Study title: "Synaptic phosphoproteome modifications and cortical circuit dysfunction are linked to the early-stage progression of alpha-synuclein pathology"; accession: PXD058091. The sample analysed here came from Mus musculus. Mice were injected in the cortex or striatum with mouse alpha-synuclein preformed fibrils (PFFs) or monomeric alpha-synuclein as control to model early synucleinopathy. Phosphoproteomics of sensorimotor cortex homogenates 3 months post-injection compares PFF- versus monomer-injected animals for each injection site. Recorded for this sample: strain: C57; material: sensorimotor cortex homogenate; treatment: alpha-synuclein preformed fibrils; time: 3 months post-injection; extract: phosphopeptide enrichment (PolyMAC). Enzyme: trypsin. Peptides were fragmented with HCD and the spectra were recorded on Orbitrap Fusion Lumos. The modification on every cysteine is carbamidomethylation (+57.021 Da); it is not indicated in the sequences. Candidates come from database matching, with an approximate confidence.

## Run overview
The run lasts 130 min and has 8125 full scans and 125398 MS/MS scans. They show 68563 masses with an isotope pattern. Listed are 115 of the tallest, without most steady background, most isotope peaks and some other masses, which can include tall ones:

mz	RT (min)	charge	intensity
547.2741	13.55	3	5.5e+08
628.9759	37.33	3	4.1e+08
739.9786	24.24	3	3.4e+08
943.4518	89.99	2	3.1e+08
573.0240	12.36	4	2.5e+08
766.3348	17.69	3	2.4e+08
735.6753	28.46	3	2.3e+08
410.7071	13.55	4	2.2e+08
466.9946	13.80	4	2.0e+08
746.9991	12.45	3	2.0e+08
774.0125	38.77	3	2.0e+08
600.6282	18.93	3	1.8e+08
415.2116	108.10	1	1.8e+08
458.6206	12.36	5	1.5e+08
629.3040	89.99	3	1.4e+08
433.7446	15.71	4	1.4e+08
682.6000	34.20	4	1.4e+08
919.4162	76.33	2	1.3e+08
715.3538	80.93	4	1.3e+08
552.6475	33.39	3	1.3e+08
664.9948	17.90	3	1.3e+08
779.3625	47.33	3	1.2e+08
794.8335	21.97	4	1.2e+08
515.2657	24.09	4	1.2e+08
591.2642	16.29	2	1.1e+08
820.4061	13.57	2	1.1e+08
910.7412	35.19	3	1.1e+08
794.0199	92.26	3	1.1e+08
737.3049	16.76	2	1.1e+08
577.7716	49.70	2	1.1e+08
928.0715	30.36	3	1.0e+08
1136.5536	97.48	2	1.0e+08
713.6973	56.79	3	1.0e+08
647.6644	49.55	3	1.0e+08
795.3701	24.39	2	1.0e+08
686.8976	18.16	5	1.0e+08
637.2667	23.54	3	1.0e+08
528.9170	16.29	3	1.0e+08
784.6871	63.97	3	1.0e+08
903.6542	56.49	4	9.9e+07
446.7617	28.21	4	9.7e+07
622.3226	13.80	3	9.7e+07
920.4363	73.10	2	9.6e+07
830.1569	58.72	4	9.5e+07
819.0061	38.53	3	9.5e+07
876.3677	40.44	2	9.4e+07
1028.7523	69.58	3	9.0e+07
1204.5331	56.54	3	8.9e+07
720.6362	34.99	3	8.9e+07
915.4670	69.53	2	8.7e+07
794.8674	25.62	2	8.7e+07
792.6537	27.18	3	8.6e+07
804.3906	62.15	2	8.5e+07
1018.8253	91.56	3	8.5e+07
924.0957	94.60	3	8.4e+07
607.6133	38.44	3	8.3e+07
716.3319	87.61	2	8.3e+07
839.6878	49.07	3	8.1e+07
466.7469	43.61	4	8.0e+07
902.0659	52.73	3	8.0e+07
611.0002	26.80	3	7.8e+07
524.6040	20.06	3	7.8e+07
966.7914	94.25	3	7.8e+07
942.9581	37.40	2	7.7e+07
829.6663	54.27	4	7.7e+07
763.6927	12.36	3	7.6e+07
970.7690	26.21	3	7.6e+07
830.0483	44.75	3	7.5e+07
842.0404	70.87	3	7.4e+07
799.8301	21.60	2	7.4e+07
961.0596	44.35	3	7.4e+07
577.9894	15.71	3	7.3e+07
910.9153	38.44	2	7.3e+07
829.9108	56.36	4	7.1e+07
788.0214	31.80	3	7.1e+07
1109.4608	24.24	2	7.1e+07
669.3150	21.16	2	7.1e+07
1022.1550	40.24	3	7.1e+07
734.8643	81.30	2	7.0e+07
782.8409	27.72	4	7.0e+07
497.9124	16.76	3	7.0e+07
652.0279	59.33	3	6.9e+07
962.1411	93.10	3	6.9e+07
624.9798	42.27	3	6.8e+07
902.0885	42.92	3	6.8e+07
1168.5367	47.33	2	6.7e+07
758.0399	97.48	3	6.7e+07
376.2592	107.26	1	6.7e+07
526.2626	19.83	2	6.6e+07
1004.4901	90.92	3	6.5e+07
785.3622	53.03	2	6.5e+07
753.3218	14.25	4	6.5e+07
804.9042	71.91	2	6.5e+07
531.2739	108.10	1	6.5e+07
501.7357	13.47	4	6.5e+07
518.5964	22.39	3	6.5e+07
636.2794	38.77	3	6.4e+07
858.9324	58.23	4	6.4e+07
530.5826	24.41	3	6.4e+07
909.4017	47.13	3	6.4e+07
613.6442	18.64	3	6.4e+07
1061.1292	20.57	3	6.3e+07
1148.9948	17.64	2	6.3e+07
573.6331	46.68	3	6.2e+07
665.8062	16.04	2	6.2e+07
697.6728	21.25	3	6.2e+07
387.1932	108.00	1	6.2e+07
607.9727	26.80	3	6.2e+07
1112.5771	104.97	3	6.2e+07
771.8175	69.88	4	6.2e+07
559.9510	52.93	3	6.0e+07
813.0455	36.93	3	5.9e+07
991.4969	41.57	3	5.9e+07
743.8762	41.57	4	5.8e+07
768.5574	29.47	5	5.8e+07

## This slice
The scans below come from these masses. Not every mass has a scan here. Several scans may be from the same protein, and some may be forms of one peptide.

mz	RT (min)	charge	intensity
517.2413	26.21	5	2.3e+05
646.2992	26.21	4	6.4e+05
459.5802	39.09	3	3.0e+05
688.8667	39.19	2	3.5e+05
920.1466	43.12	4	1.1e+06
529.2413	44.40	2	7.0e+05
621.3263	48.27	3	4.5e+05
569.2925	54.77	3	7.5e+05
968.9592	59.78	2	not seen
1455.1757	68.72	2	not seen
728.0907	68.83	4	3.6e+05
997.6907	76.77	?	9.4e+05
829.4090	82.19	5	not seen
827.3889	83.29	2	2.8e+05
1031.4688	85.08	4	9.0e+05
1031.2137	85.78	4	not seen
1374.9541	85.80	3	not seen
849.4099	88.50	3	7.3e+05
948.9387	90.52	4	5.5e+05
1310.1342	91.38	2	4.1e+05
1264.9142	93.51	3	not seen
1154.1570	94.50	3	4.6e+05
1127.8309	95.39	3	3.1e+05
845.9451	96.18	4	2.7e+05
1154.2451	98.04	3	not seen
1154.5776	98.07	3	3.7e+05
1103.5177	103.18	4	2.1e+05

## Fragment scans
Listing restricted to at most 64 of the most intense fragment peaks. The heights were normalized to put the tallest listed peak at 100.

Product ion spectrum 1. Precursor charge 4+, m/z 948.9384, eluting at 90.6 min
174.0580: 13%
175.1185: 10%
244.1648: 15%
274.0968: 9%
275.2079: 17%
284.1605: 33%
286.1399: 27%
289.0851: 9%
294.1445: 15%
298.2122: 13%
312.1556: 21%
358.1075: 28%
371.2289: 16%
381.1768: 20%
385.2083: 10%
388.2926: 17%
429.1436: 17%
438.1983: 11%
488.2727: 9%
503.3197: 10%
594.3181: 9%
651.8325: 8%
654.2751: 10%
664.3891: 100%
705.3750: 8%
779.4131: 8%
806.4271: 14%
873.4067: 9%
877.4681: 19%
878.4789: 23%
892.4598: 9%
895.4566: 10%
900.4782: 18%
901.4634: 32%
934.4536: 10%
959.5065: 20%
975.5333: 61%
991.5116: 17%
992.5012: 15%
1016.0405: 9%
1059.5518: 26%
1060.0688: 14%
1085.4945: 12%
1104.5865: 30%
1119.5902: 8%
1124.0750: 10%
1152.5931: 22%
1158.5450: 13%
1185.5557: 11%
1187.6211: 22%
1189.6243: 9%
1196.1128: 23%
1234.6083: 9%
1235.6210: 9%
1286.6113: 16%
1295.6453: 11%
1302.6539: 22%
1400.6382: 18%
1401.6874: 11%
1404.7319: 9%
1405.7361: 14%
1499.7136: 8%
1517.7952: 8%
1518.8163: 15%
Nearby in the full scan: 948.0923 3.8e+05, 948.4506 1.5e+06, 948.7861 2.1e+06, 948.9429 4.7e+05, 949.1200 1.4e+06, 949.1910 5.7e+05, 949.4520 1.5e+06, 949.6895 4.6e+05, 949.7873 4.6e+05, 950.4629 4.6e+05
Best match: (+42.01)-MDS(+79.97)ASQDINLNSPNKGVLSDFM(+15.99)TDVPVDPGVVHR (confidence 40%); else (+42.01)-MDSASQDINLNS(+79.97)PNKGVLSDFM(+15.99)TDVPVDPGVVHR (confidence 35%); else (+42.01)-MDSASQDINLNSPNKGVLS(+79.97)DFM(+15.99)TDVPVDPGVVHR (confidence 5%); else another sequence or form (confidence 20%)
From: Tumor protein D54 (Tpd52l2, Q9CYZ2)
Fragment assignments for the leading candidate:
174.0580,b1
175.1185,y1
289.0851,b2
312.1556,int. DVP
358.1075,b3-H3PO4
429.1436,b4-H3PO4
488.2727,y9^2
664.3891,y6
779.4131,y7
878.4789,y8
975.5333,y9
1189.6243,y11

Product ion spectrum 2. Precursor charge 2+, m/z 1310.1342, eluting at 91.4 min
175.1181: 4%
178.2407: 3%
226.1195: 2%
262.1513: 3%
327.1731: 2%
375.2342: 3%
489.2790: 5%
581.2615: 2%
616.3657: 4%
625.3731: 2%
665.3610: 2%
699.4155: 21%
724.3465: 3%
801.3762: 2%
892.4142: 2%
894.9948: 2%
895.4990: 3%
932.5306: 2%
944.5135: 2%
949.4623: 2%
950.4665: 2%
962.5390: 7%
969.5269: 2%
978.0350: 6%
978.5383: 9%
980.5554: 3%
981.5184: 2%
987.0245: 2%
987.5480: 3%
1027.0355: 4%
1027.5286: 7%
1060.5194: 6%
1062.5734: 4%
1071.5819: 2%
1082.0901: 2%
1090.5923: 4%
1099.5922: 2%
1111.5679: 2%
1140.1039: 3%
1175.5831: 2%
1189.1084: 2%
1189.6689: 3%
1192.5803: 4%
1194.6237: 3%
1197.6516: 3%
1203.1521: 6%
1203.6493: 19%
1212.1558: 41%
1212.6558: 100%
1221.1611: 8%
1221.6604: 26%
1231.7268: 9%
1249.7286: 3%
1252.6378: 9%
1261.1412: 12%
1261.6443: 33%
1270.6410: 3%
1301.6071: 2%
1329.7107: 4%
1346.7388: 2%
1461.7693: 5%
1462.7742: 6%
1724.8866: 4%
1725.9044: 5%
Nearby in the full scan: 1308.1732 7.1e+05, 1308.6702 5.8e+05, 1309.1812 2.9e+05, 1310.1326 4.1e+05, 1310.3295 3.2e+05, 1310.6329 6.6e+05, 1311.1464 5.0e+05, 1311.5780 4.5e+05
Best match: GSVGPAPS(+79.97)LSELDLRPPS(+79.97)PINLSR (confidence 50%); else GS(+79.97)VGPAPSLSELDLRPPS(+79.97)PINLSR (confidence 25%); else GSVGPAPSLS(+79.97)ELDLRPPS(+79.97)PINLSR (confidence 10%)
From: Proline-rich transmembrane protein 3 (Prrt3, Q6PE13)
Fragment assignments for the leading candidate:
175.1181,y1
226.1195,b3-H2O
262.1513,y2
375.2342,y3
489.2790,y4
699.4155,y6
894.9948,y16-H3PO4^2
895.4990,y16-H3PO4^2 M+1
962.5390,y9-H3PO4
1027.0355,y18-H3PO4^2
1027.5286,y18-H3PO4^2 M+1
1060.5194,y9
1189.1084,y22-H3PO4^2
1192.5803,b13-H3PO4
1231.7268,y11-H3PO4
1261.1412,parent-H3PO4^2
1261.6443,parent-H3PO4^2 M+1
1329.7107,y11
1461.7693,b15-H3PO4
1462.7742,b15-H3PO4 M+1

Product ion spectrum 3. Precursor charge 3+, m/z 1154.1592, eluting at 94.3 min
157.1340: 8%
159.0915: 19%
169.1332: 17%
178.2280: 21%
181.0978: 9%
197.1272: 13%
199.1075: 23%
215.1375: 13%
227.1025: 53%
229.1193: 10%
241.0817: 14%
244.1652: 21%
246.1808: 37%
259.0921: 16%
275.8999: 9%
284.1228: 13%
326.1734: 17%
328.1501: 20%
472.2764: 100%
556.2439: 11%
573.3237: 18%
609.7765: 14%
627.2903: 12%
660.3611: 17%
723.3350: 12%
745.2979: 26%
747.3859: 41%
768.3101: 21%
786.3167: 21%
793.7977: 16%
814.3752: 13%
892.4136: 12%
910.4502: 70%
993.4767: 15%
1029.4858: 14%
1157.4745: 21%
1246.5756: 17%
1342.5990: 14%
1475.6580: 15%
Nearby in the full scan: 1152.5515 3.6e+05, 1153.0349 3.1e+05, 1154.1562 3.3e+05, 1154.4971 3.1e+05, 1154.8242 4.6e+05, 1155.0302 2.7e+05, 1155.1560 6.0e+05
Best match: IGFPETAEEELEEIASENS(+79.97)DS(+79.97)IYSSTPEVK (confidence 15%); else IGFPETAEEELEEIAS(+79.97)ENSDS(+79.97)IYSSTPEVK (confidence 10%); else IGFPETAEEELEEIAS(+79.97)ENS(+79.97)DSIYSSTPEVK (confidence 10%); else IGFPET(+79.97)AEEELEEIASENSDS(+79.97)IYSSTPEVK (confidence 10%); else another sequence or form (confidence 55%)
From: Serine-threonine kinase receptor-associated protein (Strap, Q9Z1Z2), if the peptide is right
Fragment assignments for the leading candidate:
246.1808,y2
326.1734,int. PEV
328.1501,int. PET
472.2764,y4
573.3237,y5
660.3611,y6
747.3859,y7
793.7977,y13^2
910.4502,y8

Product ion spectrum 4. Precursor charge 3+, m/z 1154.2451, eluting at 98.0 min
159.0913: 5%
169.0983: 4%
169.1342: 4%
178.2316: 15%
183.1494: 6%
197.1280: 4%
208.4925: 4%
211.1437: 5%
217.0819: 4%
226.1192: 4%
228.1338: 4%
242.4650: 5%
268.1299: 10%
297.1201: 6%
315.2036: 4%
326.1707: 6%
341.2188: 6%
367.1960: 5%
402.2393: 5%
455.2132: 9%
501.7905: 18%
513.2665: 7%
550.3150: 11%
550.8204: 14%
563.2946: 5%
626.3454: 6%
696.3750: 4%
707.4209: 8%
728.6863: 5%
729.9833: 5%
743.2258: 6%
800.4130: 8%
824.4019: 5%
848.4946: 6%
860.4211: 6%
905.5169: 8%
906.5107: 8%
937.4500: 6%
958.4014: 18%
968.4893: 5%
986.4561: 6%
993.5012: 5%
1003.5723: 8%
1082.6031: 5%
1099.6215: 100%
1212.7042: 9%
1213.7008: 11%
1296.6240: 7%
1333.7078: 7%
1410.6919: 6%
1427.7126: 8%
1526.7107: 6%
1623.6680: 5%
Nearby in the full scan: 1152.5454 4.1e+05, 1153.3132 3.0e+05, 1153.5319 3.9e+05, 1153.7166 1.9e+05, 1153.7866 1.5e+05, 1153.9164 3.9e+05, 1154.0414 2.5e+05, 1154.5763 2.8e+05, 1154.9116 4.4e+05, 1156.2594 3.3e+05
Best match: HGLS(+79.97)SVDS(+79.97)LPLDELPSTVQLLPPPTPVPAPAR (confidence 40%); else HGLSS(+79.97)VDS(+79.97)LPLDELPSTVQLLPPPTPVPAPAR (confidence 35%); else HGLS(+79.97)S(+79.97)VDSLPLDELPSTVQLLPPPTPVPAPAR (confidence 5%); else another sequence or form (confidence 20%)
From: Proline-rich transmembrane protein 3 (Prrt3, Q6PE13)
Fragment assignments for the leading candidate:
169.0983,int. PA
169.1342,int. PV-CO
183.1494,int. LP-CO
197.1280,int. PV
211.1437,int. LP
228.1338,int. VQ
326.1707,int. PLD
341.2188,int. VQL
455.2132,int. PLDE
501.7905,y10^2
513.2665,int. PSTVQ
550.3150,y11^2
550.8204,y11^2 M+1
563.2946,b6-H3PO4
626.3454,int. PSTVQL
707.4209,y7
905.5169,y9
958.4014,b9-H3PO4
1082.6031,y11-NH3
1099.6215,y11
1212.7042,y12
1213.7008,y12 M+1
1623.6680,b14

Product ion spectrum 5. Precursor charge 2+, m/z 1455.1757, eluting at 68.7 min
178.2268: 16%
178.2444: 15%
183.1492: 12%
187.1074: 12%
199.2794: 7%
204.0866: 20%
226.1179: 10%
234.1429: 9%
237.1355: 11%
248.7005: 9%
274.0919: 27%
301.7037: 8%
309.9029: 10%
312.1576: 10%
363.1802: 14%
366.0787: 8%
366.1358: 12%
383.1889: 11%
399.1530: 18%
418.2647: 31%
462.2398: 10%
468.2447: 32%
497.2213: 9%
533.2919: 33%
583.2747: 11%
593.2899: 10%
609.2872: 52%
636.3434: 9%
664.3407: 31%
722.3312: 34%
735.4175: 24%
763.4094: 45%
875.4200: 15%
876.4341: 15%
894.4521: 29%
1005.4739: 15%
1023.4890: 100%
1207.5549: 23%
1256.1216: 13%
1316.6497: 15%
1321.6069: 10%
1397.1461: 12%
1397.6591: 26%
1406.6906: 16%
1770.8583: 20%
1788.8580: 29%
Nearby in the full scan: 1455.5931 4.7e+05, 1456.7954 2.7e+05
Best match: TSLPQHVMEPPVGAAAAGTSGS(+79.97)SLDSFSK (confidence 25%); else TSLPQHVMEPPVGAAAAGTS(+79.97)GSSLDSFSK (confidence 25%); else TSLPQHVMEPPVGAAAAGTSGSS(+79.97)LDSFSK (confidence 25%); else TSLPQHVMEPPVGAAAAGT(+79.97)SGSSLDSFSK (confidence 10%)
From: Proline-rich transmembrane protein 3 (Prrt3, Q6PE13)
Fragment assignments for the leading candidate:
234.1429,y2
363.1802,int. PQH
468.2447,y4
583.2747,y5
593.2899,int. PQHVM
636.3434,a6
664.3407,b6
722.3312,int. PQHVME
735.4175,a7
763.4094,b7
876.4341,b8-H2O
894.4521,b8
1005.4739,b9-H2O
1023.4890,b9
1316.6497,b12
1788.8580,y20-H3PO4

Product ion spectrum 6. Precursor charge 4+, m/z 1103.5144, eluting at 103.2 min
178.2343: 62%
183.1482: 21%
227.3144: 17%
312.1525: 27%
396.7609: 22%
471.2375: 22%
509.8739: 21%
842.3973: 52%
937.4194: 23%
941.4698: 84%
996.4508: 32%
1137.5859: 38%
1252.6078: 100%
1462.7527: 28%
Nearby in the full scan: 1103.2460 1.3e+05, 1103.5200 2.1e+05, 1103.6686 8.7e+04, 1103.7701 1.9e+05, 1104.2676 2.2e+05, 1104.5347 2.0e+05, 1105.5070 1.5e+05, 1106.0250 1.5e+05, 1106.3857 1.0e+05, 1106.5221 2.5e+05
Best match: RGQEELEVPVDPLPSSPAQEALDLLFSCDSTEEASSS(+79.97)LAR selected as M+1 (confidence 10%); else RGQEELEVPVDPLPSSPAQEALDLLFSCDSTEEAS(+79.97)SSLAR selected as M+1 (confidence 10%); else RGQEELEVPVDPLPSSPAQEALDLLFSCDSTEEASS(+79.97)SLAR selected as M+1 (confidence 10%); else RGQEELEVPVDPLPSS(+79.97)PAQEALDLLFSCDSTEEASSSLAR selected as M+1 (confidence 10%); else another sequence or form (confidence 60%)
From: Sorting nexin-15 (Snx15, Q91WE1), if the peptide is right
Fragment assignments for the leading candidate:
312.1525,int. PVD
471.2375,b4
842.3973,b7
941.4698,b8
1137.5859,b10
1252.6078,b11
1462.7527,b13

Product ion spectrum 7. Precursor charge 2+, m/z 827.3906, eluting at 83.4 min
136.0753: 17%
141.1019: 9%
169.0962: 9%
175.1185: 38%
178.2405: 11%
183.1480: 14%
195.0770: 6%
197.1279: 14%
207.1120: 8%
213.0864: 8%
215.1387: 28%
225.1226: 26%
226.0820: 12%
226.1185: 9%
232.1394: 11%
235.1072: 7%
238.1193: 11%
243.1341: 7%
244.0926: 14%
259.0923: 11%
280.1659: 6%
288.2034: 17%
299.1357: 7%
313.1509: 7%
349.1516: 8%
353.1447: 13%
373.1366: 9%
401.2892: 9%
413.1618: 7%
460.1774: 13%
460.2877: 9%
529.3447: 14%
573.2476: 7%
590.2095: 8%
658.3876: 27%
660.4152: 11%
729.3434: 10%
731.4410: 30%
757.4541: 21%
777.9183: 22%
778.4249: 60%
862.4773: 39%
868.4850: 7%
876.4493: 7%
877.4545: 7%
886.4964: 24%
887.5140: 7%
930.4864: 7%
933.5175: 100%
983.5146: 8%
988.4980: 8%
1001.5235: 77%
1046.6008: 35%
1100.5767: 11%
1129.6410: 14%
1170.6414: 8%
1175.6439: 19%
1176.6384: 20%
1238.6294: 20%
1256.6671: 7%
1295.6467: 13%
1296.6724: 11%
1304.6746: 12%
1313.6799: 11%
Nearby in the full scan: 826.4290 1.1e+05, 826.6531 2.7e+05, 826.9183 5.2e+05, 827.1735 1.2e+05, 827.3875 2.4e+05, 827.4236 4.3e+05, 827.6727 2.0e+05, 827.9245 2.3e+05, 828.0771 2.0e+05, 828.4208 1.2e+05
Best match: ELGS(+79.97)SVDEVEQLIR (confidence 55%); else ELGSS(+79.97)VDEVEQLIR (confidence 45%)
From: Spectrin beta chain (Sptbn4, Q8VIE5)
Fragment assignments for the leading candidate:
175.1185,y1
215.1387,a2
225.1226,b2-H2O
243.1341,b2
288.2034,y2
401.2892,y3
529.3447,y4
658.3876,y5
757.4541,y6
868.4850,y7-H2O
886.4964,y7
983.5146,y8-H2O
1001.5235,y8
Probable co-eluting peptide: FSNEEIAMATVTALR (2+), giving b2 235.1072, b3 349.1516, y4 460.2877, y7 731.4410, y8 862.4773, y9 933.5175, y10 1046.6008, y11 1175.6439

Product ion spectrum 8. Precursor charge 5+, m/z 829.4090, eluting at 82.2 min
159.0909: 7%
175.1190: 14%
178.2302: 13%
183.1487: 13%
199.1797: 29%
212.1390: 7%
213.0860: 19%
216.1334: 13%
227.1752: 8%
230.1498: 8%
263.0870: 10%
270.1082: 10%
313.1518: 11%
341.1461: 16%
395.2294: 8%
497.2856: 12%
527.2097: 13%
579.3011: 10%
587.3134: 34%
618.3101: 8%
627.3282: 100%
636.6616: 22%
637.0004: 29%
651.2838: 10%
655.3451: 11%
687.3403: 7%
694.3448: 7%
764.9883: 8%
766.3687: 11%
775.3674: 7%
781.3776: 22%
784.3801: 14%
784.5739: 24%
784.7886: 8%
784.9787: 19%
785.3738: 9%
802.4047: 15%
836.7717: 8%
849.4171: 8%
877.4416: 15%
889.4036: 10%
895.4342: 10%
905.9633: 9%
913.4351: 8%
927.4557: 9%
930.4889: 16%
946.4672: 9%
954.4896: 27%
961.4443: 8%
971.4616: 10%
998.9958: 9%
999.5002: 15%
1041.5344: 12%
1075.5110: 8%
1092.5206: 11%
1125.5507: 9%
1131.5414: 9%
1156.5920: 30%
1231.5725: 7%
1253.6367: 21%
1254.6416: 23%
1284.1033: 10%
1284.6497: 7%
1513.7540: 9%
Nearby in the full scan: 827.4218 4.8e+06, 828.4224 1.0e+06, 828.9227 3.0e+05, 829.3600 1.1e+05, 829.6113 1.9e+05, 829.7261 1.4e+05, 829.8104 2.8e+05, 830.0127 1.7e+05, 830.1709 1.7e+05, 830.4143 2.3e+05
Best match: LLPDGAADGSFYLHS(+79.97)PEGLSKPPLSPYPPEGASKPLSDR (confidence 35%); else LLPDGAADGSFYLHSPEGLS(+79.97)KPPLSPYPPEGASKPLSDR (confidence 10%); else LLPDGAADGS(+79.97)FYLHSPEGLSKPPLSPYPPEGASKPLSDR (confidence 10%); else LLPDGAADGSFY(+79.97)LHSPEGLSKPPLSPYPPEGASKPLSDR (confidence 5%); else another sequence or form (confidence 40%)
From: Calmodulin-regulated spectrin-associated protein 3 (Camsap3, Q80VC9), if the peptide is right
Fragment assignments for the leading candidate:
175.1190,y1
199.1797,a2
227.1752,b2
270.1082,int. PDG
341.1461,int. PDGA
395.2294,int. PPLS
527.2097,int. PDGAAD
587.3134,y5
618.3101,y12-H2O^2
627.3282,y12^2
636.6616,y18^3
637.0004,y18^3 M+1
655.3451,int. PPLSPY
905.9633,y17^2
930.4889,y9
954.4896,y18^2
1041.5344,y10-H2O
1156.5920,y11
1253.6367,y12
1254.6416,y12 M+1
1513.7540,y14

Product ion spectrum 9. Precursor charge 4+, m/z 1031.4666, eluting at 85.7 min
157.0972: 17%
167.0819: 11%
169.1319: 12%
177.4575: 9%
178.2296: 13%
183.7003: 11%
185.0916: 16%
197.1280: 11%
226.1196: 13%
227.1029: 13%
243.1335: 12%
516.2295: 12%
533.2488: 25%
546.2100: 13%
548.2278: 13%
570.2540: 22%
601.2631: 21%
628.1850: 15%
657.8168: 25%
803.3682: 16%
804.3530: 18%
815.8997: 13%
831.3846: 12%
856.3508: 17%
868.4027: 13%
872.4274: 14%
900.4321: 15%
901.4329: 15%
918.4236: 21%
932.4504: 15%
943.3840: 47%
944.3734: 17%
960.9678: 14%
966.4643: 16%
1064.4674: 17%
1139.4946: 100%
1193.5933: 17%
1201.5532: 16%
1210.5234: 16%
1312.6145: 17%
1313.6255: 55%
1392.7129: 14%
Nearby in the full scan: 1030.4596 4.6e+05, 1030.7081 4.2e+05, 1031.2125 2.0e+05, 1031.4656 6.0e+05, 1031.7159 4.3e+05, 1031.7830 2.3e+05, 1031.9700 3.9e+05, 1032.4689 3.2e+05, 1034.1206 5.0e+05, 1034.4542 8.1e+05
Best match: SPSPTLSYYSSGLHNIITQSDTS(+79.97)PPNSAPVSCYPCTR selected as M+1 (confidence 10%); else SPS(+79.97)PTLSYYSSGLHNIITQSDTSPPNSAPVSCYPCTR selected as M+1 (confidence 10%); else S(+79.97)PSPTLSYYSSGLHNIITQSDTSPPNSAPVSCYPCTR selected as M+1 (confidence 5%); else SPSPTLS(+79.97)YYSSGLHNIITQSDTSPPNSAPVSCYPCTR selected as M+1 (confidence 5%); else another sequence or form (confidence 70%)
From: GRB2-associated and regulator of MAPK protein (Garem1, Q3UFT3), if the peptide is right
Fragment assignments for the leading candidate:
157.0972,a2
167.0819,b2-H2O
185.0916,b2
516.2295,y4-NH3
533.2488,y4
570.2540,y9^2
803.3682,y14^2
856.3508,y6
943.3840,y7
1139.4946,y9
1210.5234,y10

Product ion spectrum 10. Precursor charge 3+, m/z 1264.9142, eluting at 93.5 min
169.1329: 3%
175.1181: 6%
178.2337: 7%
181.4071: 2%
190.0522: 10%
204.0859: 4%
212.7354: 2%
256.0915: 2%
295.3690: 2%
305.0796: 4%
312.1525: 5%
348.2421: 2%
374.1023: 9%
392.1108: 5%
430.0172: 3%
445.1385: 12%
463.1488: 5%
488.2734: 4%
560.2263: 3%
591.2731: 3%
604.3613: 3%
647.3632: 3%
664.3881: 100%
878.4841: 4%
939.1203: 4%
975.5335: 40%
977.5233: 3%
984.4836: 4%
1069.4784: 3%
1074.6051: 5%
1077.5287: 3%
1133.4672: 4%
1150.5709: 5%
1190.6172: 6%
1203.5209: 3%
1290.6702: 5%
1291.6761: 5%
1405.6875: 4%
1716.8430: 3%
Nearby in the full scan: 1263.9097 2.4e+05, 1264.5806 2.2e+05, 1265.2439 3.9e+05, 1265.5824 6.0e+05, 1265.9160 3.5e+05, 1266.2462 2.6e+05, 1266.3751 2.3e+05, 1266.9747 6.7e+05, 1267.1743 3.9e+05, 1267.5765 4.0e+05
Best match: (+42.01)-M(+15.99)DSASQDINLNS(+79.97)PNKGVLSDFMTDVPVDPGVVHR (confidence 60%); else (+42.01)-M(+15.99)DSASQDINLNSPNKGVLS(+79.97)DFMTDVPVDPGVVHR (confidence 25%); else another sequence or form (confidence 15%)
From: Tumor protein D54 (Tpd52l2, Q9CYZ2)
Fragment assignments for the leading candidate:
175.1181,y1
190.0522,b1
305.0796,b2
312.1525,int. DVP
374.1023,b3-H2O
392.1108,b3
445.1385,b4-H2O
463.1488,b4
488.2734,y9^2
647.3632,y6-NH3
664.3881,y6
878.4841,y8
975.5335,y9
1069.4784,b10-CH4SO
1074.6051,y10
1133.4672,b10
1290.6702,y12
1291.6761,y12 M+1

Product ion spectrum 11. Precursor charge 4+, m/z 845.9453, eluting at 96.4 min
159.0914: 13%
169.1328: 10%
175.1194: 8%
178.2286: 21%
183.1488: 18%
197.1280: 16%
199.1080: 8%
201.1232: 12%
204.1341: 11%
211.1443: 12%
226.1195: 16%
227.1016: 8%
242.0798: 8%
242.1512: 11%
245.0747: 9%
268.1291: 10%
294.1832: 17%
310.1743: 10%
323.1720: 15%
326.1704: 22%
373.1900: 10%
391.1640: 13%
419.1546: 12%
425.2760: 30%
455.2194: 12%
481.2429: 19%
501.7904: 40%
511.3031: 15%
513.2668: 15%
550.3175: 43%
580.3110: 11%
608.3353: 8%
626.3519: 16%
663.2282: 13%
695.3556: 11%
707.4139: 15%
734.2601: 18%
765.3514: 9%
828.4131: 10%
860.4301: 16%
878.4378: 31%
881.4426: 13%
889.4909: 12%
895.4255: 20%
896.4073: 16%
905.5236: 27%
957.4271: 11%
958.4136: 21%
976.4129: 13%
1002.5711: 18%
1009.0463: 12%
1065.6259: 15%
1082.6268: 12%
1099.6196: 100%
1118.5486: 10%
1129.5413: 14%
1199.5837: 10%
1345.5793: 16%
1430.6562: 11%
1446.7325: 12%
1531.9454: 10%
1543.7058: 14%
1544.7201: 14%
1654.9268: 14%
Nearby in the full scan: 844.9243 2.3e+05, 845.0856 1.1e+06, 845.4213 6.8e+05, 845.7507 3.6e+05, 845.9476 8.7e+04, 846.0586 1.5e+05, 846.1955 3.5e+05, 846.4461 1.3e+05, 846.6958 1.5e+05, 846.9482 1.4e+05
Best match: HGLS(+79.97)SVDSLPLDELPSTVQLLPPPTPVPAPAR (confidence 45%); else HGLSS(+79.97)VDSLPLDELPSTVQLLPPPTPVPAPAR (confidence 40%); else another sequence or form (confidence 15%)
From: Proline-rich transmembrane protein 3 (Prrt3, Q6PE13)
Fragment assignments for the leading candidate:
175.1194,y1
294.1832,int. PVP
326.1704,int. PLD
501.7904,y10^2
511.3031,y5
513.2668,int. PSTVQ
550.3175,y11^2
626.3519,int. PSTVQL
707.4139,y7
765.3514,b8-H3PO4
878.4378,b9-H3PO4
905.5236,y9
958.4136,b9-H2O
976.4129,b9
1002.5711,y10
1099.6196,y11
1543.7058,b14
1544.7201,b14 M+1

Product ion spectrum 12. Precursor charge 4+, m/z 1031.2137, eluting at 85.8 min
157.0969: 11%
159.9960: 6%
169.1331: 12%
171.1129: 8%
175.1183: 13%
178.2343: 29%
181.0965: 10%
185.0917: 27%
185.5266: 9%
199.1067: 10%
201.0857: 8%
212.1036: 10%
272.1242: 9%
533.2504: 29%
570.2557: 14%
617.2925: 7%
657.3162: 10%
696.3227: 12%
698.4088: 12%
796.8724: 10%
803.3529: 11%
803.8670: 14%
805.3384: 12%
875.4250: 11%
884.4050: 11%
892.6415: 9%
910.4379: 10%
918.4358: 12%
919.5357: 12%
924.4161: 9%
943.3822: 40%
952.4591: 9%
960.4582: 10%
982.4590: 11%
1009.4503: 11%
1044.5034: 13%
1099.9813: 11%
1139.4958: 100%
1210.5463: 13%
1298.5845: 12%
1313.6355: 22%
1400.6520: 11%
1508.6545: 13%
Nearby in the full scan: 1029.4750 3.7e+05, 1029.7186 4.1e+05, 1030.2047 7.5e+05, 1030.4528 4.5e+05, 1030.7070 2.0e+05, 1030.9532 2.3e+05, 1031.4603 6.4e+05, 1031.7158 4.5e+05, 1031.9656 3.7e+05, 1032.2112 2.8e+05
Best match: SPSPTLSYYSSGLHNIITQSDTS(+79.97)PPNSAPVSCYPCTR (confidence 25%); else SPSPTLS(+79.97)YYSSGLHNIITQSDTSPPNSAPVSCYPCTR (confidence 15%); else SPSPTLSYYS(+79.97)SGLHNIITQSDTSPPNSAPVSCYPCTR (confidence 10%); else SPSPTLSYYSS(+79.97)GLHNIITQSDTSPPNSAPVSCYPCTR (confidence 10%); else another sequence or form (confidence 40%)
From: GRB2-associated and regulator of MAPK protein (Garem1, Q3UFT3), if the peptide is right
Fragment assignments for the leading candidate:
157.0969,a2
171.1129,int. GL
175.1183,y1
181.0965,int. PT-H2O
185.0917,b2
199.1067,int. PT
212.1036,int. PN
272.1242,b3
533.2504,y4
570.2557,y9^2
696.3227,y5
803.3529,y14^2
943.3822,y7
1009.4503,y36^4
1139.4958,y9
1210.5463,y10
1298.5845,b24-H2O^2
1508.6545,y13

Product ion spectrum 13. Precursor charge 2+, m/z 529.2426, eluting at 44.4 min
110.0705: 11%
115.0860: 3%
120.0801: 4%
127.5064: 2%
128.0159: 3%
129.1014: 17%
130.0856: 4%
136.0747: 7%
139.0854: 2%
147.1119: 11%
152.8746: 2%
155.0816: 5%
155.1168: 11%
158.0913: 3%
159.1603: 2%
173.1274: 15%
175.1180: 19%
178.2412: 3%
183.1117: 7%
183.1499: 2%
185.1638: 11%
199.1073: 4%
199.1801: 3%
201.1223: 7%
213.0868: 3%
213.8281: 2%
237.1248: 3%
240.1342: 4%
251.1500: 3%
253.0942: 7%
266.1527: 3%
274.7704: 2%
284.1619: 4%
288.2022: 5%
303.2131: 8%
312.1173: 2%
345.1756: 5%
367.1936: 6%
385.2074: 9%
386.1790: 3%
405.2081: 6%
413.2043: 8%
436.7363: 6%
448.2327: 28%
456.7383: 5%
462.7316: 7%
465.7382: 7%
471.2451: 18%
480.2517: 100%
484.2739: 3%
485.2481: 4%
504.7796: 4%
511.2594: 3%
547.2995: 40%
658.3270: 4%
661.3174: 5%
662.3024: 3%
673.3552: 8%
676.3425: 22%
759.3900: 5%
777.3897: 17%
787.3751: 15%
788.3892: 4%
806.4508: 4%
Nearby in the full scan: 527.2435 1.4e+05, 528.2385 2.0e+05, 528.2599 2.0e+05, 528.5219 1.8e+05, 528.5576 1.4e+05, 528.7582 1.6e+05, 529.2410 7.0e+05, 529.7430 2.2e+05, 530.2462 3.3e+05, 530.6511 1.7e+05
Best match: S(+79.97)LTEVCLR (confidence 95%)
From: Proline-rich transmembrane protein 3 (Prrt3, Q6PE13)
Fragment assignments:
158.0913,y1-NH3
175.1180,y1
183.1117,b2-H3PO4
253.0942,a2
284.1619,b3-H3PO4
288.2022,y2
413.2043,b4-H3PO4
436.7363,y7-H2O^2
448.2327,y3
480.2517,parent-H3PO4^2
547.2995,y4
658.3270,y5-H2O
676.3425,y5
777.3897,y6

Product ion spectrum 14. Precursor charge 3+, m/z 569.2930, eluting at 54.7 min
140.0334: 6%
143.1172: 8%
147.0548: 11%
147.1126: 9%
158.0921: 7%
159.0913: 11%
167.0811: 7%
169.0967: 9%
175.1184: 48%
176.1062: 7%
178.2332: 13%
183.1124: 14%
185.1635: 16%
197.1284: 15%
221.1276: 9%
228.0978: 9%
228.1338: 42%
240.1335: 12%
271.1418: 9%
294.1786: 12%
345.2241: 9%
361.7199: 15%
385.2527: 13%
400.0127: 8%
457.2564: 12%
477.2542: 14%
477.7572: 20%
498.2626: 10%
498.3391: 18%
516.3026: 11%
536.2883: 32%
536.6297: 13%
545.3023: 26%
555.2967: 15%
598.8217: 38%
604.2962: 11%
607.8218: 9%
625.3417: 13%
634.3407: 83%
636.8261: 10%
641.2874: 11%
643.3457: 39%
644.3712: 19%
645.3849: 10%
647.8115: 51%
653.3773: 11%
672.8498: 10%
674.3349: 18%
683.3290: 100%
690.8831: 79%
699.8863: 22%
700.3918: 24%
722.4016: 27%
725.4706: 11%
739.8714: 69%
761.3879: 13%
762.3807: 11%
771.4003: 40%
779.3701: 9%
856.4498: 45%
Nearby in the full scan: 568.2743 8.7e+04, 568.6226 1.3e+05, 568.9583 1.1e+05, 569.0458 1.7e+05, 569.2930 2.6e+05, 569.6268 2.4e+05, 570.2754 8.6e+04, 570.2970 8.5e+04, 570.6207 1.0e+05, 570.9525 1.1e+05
Best match: AGVLASLRS(+79.97)PEAEAVR (confidence 98%)
From: Spectrin beta chain (Sptbn4, Q8VIE5)
Fragment assignments:
158.0921,y1-NH3
175.1184,y1
228.1338,b3
345.2241,y3
536.6297,parent-H3PO4^3
545.3023,y5
598.8217,y11-H3PO4^2
604.2962,y10^2
634.3407,y12-H3PO4^2
647.8115,y11^2
683.3290,y12^2
690.8831,y13-H3PO4^2
739.8714,y13^2
771.4003,y7

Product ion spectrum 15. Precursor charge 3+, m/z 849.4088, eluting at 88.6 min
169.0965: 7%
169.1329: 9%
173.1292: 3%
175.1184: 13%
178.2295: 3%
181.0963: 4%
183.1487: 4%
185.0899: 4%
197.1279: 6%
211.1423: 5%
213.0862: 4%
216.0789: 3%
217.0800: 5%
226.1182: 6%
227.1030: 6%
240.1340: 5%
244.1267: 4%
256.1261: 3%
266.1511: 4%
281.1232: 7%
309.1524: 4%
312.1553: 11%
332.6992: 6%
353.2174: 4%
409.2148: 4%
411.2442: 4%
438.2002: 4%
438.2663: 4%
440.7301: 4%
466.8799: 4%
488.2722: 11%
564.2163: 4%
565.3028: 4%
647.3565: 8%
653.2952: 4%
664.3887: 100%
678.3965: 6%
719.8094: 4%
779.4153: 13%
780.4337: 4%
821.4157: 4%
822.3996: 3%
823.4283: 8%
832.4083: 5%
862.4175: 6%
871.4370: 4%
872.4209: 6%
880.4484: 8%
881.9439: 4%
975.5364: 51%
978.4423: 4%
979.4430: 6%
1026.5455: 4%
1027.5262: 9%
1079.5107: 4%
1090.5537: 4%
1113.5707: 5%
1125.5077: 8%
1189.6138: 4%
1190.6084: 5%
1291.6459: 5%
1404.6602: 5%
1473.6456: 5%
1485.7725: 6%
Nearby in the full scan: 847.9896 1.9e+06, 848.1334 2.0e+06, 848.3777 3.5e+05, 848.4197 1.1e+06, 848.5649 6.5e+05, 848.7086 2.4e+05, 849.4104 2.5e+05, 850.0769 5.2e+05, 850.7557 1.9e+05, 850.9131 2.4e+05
Best match: S(+79.97)PNKGVLSDFMTDVPVDPGVVHR (confidence 98%)
From: Tumor protein D54 (Tpd52l2, Q9CYZ2)
Fragment assignments:
169.1329,int. VP-CO
175.1184,y1
185.0899,int. DP-CO
197.1279,int. VP
213.0862,int. DP
217.0800,int. TD
281.1232,b3-H3PO4
312.1553,int. DVP
332.6992,y6^2
353.2174,int. PGVV
409.2148,b4-H3PO4
411.2442,y3
440.7301,b9-H3PO4^2
488.2722,y9^2
564.2163,b5
565.3028,b6-H3PO4
647.3565,y6-NH3
664.3887,y6
678.3965,b7-H3PO4
779.4153,y7
880.4484,b9-H3PO4
975.5364,y9
978.4423,b9
1027.5262,b10-H3PO4
1125.5077,b10
1189.6138,y11
1190.6084,y11 M+1

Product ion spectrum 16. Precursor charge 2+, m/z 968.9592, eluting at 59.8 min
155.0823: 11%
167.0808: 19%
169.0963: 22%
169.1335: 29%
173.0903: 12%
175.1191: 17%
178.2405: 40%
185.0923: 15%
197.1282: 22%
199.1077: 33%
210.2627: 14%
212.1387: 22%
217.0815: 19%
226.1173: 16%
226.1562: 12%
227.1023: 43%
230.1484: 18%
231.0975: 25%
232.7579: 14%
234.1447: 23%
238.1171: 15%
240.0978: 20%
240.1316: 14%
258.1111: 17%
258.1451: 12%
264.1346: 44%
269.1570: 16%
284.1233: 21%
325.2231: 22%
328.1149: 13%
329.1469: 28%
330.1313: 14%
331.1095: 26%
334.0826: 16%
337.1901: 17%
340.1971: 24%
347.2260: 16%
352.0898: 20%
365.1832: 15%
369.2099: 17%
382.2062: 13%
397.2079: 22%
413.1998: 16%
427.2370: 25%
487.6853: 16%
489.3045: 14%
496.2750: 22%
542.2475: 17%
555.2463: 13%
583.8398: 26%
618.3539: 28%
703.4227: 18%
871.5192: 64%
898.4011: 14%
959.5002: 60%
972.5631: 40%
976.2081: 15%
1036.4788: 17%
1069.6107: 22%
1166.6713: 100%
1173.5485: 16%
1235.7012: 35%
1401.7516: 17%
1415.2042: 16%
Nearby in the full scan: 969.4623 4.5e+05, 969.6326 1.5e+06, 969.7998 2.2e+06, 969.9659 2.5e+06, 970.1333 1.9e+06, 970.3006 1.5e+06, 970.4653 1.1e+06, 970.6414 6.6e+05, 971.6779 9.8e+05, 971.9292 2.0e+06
Best match: STCAPSS(+79.97)PPTPATLGATIK (confidence 60%); else S(+79.97)TCAPSSPPTPATLGATIK (confidence 20%); else STCAPS(+79.97)SPPTPATLGATIK (confidence 5%)
From: GRB2-associated and regulator of MAPK protein (Garem1, Q3UFT3)
Fragment assignments for the leading candidate:
331.1095,b3-H2O
352.0898,int. PSS(+79.97)
489.3045,y5
583.8398,y12^2
618.3539,y13-H3PO4^2
703.4227,y7
871.5192,y9
972.5631,y10
1069.6107,y11
1166.6713,y12
1235.7012,y13-H3PO4

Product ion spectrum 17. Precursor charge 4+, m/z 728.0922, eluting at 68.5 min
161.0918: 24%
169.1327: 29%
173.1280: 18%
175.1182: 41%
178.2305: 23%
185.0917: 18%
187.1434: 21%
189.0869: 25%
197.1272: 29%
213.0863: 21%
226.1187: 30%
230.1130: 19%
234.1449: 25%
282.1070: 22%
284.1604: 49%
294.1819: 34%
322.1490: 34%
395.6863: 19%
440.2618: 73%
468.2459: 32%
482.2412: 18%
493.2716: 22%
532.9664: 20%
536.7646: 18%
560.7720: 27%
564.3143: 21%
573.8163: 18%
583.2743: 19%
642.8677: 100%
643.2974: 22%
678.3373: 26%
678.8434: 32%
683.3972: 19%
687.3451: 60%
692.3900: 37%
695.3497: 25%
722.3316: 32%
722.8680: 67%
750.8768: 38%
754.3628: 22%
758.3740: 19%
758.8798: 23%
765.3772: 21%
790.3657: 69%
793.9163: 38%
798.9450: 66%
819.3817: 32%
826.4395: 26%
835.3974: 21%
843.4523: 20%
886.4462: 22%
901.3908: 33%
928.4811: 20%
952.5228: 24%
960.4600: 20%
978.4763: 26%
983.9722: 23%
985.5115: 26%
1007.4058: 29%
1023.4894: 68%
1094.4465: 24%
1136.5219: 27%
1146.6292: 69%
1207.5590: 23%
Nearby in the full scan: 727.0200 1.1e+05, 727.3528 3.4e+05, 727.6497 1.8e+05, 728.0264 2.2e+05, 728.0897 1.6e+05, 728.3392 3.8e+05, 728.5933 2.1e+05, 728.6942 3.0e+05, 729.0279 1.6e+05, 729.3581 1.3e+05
Best match: TSLPQHVMEPPVGAAAAGTSGSS(+79.97)LDSFSK (confidence 80%); else TSLPQHVMEPPVGAAAAGTSGS(+79.97)SLDSFSK (confidence 5%); else another sequence or form (confidence 15%)
From: Proline-rich transmembrane protein 3 (Prrt3, Q6PE13)
Fragment assignments for the leading candidate:
161.0918,a2
189.0869,b2
230.1130,int. AGT
234.1449,y2
284.1604,b3-H2O
294.1819,int. PPV
468.2459,y4
560.7720,b10^2
583.2743,y5
678.3373,y6-H2O
678.8434,b13-NH3^2
687.3451,b13^2
722.3316,int. PQHVME
722.8680,b14^2
758.3740,b15^2
758.8798,b15^2 M+1
765.3772,y7-H3PO4
793.9163,b16^2
1007.4058,y9
1023.4894,b9
1094.4465,y10

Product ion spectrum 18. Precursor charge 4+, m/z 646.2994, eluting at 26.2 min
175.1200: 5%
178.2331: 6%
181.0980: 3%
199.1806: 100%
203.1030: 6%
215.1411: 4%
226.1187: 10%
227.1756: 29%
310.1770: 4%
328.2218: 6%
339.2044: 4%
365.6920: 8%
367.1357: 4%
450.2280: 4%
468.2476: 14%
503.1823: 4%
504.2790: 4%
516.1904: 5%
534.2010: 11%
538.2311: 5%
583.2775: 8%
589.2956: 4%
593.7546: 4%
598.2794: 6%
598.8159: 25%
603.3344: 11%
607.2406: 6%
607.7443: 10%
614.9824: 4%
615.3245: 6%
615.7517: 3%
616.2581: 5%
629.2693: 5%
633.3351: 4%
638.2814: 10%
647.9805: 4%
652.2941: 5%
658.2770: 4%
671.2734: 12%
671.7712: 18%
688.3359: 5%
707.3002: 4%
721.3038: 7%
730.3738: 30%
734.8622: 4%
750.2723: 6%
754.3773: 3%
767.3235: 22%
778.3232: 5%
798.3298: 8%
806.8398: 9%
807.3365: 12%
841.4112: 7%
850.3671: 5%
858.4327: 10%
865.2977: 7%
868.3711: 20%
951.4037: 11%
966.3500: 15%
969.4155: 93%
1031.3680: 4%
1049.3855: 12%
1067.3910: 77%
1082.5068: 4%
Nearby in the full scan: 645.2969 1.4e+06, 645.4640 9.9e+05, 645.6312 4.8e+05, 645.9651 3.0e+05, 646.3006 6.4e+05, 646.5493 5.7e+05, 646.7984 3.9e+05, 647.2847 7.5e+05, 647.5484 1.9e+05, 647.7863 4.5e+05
Best match: DNHHQGSHGDGAQVNGIQPEEISR (confidence 90%)
From: General vesicular transport factor p115 (Uso1, Q9Z1Z0)
Fragment assignments:
175.1200,y1
339.2044,int. IQP
365.6920,y6^2
367.1357,b3
468.2476,int. IQPE
504.2790,y4
534.2010,b10-H2O^2
607.2406,b12^2
671.2734,b13^2
671.7712,b13^2 M+1
730.3738,y6
841.4112,y7-NH3
858.4327,y7
1067.3910,b10-H2O

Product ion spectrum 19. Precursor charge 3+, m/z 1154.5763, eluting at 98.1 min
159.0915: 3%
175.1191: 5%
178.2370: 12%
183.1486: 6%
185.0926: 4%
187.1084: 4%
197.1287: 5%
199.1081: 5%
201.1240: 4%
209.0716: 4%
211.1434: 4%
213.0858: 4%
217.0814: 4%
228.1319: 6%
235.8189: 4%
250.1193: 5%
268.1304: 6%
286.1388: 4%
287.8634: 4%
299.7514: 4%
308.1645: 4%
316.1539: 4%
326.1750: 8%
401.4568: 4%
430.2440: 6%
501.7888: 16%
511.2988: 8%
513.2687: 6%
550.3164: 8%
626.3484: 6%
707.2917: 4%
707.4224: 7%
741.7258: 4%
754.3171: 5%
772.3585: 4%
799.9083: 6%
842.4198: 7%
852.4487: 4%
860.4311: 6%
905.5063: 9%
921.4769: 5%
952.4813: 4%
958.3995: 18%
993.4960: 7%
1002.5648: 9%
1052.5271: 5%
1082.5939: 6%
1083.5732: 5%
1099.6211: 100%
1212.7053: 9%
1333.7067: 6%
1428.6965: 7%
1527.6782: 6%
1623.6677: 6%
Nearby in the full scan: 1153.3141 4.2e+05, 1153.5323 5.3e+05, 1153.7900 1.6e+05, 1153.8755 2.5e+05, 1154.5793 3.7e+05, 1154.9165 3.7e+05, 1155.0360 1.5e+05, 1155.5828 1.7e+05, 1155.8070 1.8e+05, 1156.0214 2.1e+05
Best match: HGLSS(+79.97)VDS(+79.97)LPLDELPSTVQLLPPPTPVPAPAR selected as M+1 (confidence 30%); else HGLS(+79.97)SVDS(+79.97)LPLDELPSTVQLLPPPTPVPAPAR selected as M+1 (confidence 25%); else HGLS(+79.97)S(+79.97)VDSLPLDELPSTVQLLPPPTPVPAPAR selected as M+1 (confidence 15%); else another sequence or form (confidence 30%)
From: Proline-rich transmembrane protein 3 (Prrt3, Q6PE13), if the peptide is right
Fragment assignments for the leading candidate:
175.1191,y1
183.1486,int. LP-CO
185.0926,int. PS
197.1287,int. PV
199.1081,int. PT
201.1240,int. LS
211.1434,int. LP
228.1319,int. VQ
268.1304,int. PST-H2O
286.1388,int. PST
501.7888,y10^2
511.2988,y5
513.2687,int. PSTVQ
550.3164,y11^2
626.3484,int. PSTVQL
707.4224,y7
905.5063,y9
958.3995,b9-H3PO4
1002.5648,y10
1082.5939,y11-NH3
1099.6211,y11
1212.7053,y12
1623.6677,b14

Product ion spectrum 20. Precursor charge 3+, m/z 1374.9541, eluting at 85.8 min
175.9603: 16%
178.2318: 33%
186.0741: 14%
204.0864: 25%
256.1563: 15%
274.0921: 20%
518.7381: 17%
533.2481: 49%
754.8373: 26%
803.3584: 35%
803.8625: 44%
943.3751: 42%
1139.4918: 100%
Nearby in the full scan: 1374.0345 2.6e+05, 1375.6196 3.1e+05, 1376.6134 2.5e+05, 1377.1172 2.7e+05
Best match: SPS(+79.97)PTLSYYSSGLHNIITQSDTSPPNSAPVSCYPCTR selected as M+1 (confidence 10%); else S(+79.97)PSPTLSYYSSGLHNIITQSDTSPPNSAPVSCYPCTR selected as M+1 (confidence 10%); else SPSPTLSYYSSGLHNIITQSDTS(+79.97)PPNSAPVSCYPCTR selected as M+1 (confidence 10%); else another sequence or form (confidence 70%)
From: GRB2-associated and regulator of MAPK protein (Garem1, Q3UFT3), if the peptide is right
Fragment assignments for the leading candidate:
533.2481,y4
754.8373,y13^2
803.3584,y14^2
803.8625,y14^2 M+1
943.3751,y7
1139.4918,y9

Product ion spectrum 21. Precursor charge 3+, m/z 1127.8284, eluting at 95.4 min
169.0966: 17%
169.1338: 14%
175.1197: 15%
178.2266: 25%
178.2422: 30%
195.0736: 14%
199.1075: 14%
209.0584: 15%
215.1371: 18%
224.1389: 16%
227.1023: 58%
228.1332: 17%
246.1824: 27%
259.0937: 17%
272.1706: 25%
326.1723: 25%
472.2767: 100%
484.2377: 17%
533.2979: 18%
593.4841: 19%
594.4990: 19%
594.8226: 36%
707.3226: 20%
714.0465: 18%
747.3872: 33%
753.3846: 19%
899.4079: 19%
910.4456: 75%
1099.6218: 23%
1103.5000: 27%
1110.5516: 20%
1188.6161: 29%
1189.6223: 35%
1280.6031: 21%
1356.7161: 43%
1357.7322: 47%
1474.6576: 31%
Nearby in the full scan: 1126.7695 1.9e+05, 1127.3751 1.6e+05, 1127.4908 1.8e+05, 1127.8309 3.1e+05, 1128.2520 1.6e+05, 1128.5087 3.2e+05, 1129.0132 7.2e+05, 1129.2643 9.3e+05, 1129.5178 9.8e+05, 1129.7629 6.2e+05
Best match: IGFPETAEEELEEIAS(+79.97)EN(+0.98)SDSIYSSTPEVK (confidence 25%); else IGFPETAEEELEEIASENS(+79.97)DSIYSSTPEVK selected as M+1 (confidence 15%); else IGFPETAEEELEEIAS(+79.97)ENSDSIYSSTPEVK selected as M+1 (confidence 10%); else IGFPETAEEELEEIASENSDS(+79.97)IYSSTPEVK selected as M+1 (confidence 5%); else another sequence or form (confidence 45%)
From: Serine-threonine kinase receptor-associated protein (Strap, Q9Z1Z2), if the peptide is right
Fragment assignments for the leading candidate:
228.1332,y4-NH3^2
246.1824,y2
326.1723,int. PEV
472.2767,y4
747.3872,y7
910.4456,y8
1103.5000,b10
1110.5516,y10
1474.6576,b13

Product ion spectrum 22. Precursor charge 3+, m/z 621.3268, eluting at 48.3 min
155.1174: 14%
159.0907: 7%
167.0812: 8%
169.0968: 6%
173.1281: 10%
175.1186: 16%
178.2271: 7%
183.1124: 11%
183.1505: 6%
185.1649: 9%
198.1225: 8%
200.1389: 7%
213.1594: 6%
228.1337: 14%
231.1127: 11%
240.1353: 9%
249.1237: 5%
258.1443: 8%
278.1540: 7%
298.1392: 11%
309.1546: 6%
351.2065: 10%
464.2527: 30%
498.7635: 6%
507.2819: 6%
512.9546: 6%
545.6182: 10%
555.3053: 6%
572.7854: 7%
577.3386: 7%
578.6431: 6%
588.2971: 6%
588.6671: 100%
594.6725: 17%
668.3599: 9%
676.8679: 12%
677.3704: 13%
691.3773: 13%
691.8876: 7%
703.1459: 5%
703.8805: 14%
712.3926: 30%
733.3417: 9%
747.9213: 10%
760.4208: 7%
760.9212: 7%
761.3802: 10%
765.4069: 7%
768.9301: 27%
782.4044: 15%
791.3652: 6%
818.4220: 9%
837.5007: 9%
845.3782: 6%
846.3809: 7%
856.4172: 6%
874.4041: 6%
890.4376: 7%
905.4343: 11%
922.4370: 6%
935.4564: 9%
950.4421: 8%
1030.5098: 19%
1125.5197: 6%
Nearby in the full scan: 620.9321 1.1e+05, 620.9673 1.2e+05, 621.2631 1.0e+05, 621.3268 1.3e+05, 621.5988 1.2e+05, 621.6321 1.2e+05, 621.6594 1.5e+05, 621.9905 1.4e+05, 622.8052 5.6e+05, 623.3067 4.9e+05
Relative to scan 14, this peptide measures about 156.10 Da heavier. Shared peaks include scan 14's b3 and y1. Moved by the same mass, divided by the ion's charge: that scan's y12^2 to 761.3802 (y13^2 here).
Best match: AGVLASLRS(+79.97)PEAEAVRR (confidence 90%)
From: Spectrin beta chain (Sptbn4, Q8VIE5)
Fragment assignments:
175.1186,y1
200.1389,a3
228.1337,b3
298.1392,int. PEA
351.2065,y6^2
464.2527,y8^2
498.7635,y9-H3PO4^2
545.6182,y14^3
578.6431,y15^3
588.6671,parent-H3PO4^3
676.8679,y12-H3PO4^2
677.3704,y12-H3PO4^2 M+1
712.3926,y13-H3PO4^2
761.3802,y13^2
768.9301,y14-H3PO4^2

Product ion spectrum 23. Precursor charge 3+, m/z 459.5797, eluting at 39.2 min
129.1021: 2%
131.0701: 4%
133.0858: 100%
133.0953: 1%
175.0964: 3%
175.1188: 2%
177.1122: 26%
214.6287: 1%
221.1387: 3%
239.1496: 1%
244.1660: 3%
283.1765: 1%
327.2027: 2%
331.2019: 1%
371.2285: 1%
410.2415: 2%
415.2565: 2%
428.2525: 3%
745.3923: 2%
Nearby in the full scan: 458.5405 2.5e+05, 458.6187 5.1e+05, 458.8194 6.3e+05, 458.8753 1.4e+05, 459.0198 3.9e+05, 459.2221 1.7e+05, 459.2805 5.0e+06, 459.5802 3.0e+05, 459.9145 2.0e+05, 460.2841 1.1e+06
Best match: KPTTPKKGGGT(+79.97)PK (confidence 85%); else KPTT(+79.97)PKKGGGTPK (confidence 5%)
From: Calmodulin-regulated spectrin-associated protein 3 (Camsap3, Q80VC9)
Fragment assignments for the leading candidate:
129.1021,y1-H2O
214.6287,b4^2
244.1660,y2
327.2027,b3
410.2415,b4-H2O
428.2525,b4

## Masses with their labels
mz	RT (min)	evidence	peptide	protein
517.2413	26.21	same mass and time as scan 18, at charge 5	DNHHQGSHGDGAQVNGIQPEEISR	Uso1
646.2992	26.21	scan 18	DNHHQGSHGDGAQVNGIQPEEISR	Uso1
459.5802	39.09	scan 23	KPTTPKKGGGT(+79.97)PK (site uncertain)	Camsap3
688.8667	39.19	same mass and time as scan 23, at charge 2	KPTTPKKGGGT(+79.97)PK (site uncertain)	Camsap3
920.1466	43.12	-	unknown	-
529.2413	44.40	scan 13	S(+79.97)LTEVCLR	Prrt3
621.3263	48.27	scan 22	AGVLASLRS(+79.97)PEAEAVRR	Sptbn4
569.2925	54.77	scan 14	AGVLASLRS(+79.97)PEAEAVR	Sptbn4
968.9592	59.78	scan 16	STCAPSS(+79.97)PPTPATLGATIK (site uncertain)	Garem1
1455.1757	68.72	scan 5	TSLPQHVMEPPVGAAAAGTSGS(+79.97)SLDSFSK (site uncertain)	Prrt3
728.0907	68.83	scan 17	TSLPQHVMEPPVGAAAAGTSGSS(+79.97)LDSFSK (site uncertain)	Prrt3
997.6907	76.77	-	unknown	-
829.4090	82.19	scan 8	LLPDGAADGSFYLHS(+79.97)PEGLSKPPLSPYPPEGASKPLSDR (only a guess)	Camsap3, if the peptide is right
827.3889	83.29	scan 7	ELGS(+79.97)SVDEVEQLIR (site uncertain)	Sptbn4
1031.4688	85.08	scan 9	SPSPTLSYYSSGLHNIITQSDTS(+79.97)PPNSAPVSCYPCTR selected as M+1 (only a guess)	Garem1, if the peptide is right
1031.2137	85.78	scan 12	SPSPTLSYYSSGLHNIITQSDTS(+79.97)PPNSAPVSCYPCTR (only a guess)	Garem1, if the peptide is right
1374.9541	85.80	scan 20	SPS(+79.97)PTLSYYSSGLHNIITQSDTSPPNSAPVSCYPCTR selected as M+1 (only a guess)	Garem1, if the peptide is right
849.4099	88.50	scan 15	S(+79.97)PNKGVLSDFMTDVPVDPGVVHR	Tpd52l2
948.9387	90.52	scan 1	(+42.01)-MDS(+79.97)ASQDINLNSPNKGVLSDFM(+15.99)TDVPVDPGVVHR (site uncertain)	Tpd52l2
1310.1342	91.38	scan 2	GSVGPAPS(+79.97)LSELDLRPPS(+79.97)PINLSR (site uncertain)	Prrt3
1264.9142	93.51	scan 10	(+42.01)-M(+15.99)DSASQDINLNS(+79.97)PNKGVLSDFMTDVPVDPGVVHR (site uncertain)	Tpd52l2
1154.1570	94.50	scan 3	IGFPETAEEELEEIASENS(+79.97)DS(+79.97)IYSSTPEVK (only a guess)	Strap, if the peptide is right
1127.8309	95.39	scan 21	IGFPETAEEELEEIAS(+79.97)EN(+0.98)SDSIYSSTPEVK (only a guess)	Strap, if the peptide is right
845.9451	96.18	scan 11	HGLS(+79.97)SVDSLPLDELPSTVQLLPPPTPVPAPAR (site uncertain)	Prrt3
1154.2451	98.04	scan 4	HGLS(+79.97)SVDS(+79.97)LPLDELPSTVQLLPPPTPVPAPAR (site uncertain)	Prrt3
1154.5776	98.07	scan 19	HGLSS(+79.97)VDS(+79.97)LPLDELPSTVQLLPPPTPVPAPAR selected as M+1 (only a guess)	Prrt3, if the peptide is right
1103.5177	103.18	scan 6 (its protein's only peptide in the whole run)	RGQEELEVPVDPLPSSPAQEALDLLFSCDSTEEASSS(+79.97)LAR selected as M+1 (only a guess)	Snx15, if the peptide is right (rests on one peptide)

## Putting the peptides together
- Scans 1, 10 and 15: 2 peptides of Tumor protein D54 (Tpd52l2, Q9CYZ2). These scans cover residues 1-34 of its 220 residues.
- Scans 2, 4, 5, 11, 13 and 17: 4 peptides of Proline-rich transmembrane protein 3 (Prrt3, Q6PE13). These scans cover residues 782-805, 865-901 and 913-944 of its 971 residues. Scan 19 may belong here too.
- Scans 7, 14 and 22: 3 peptides of Spectrin beta chain (Sptbn4, Q8VIE5). These scans cover residues 1574-1590 and 2071-2084 of its 2561 residues.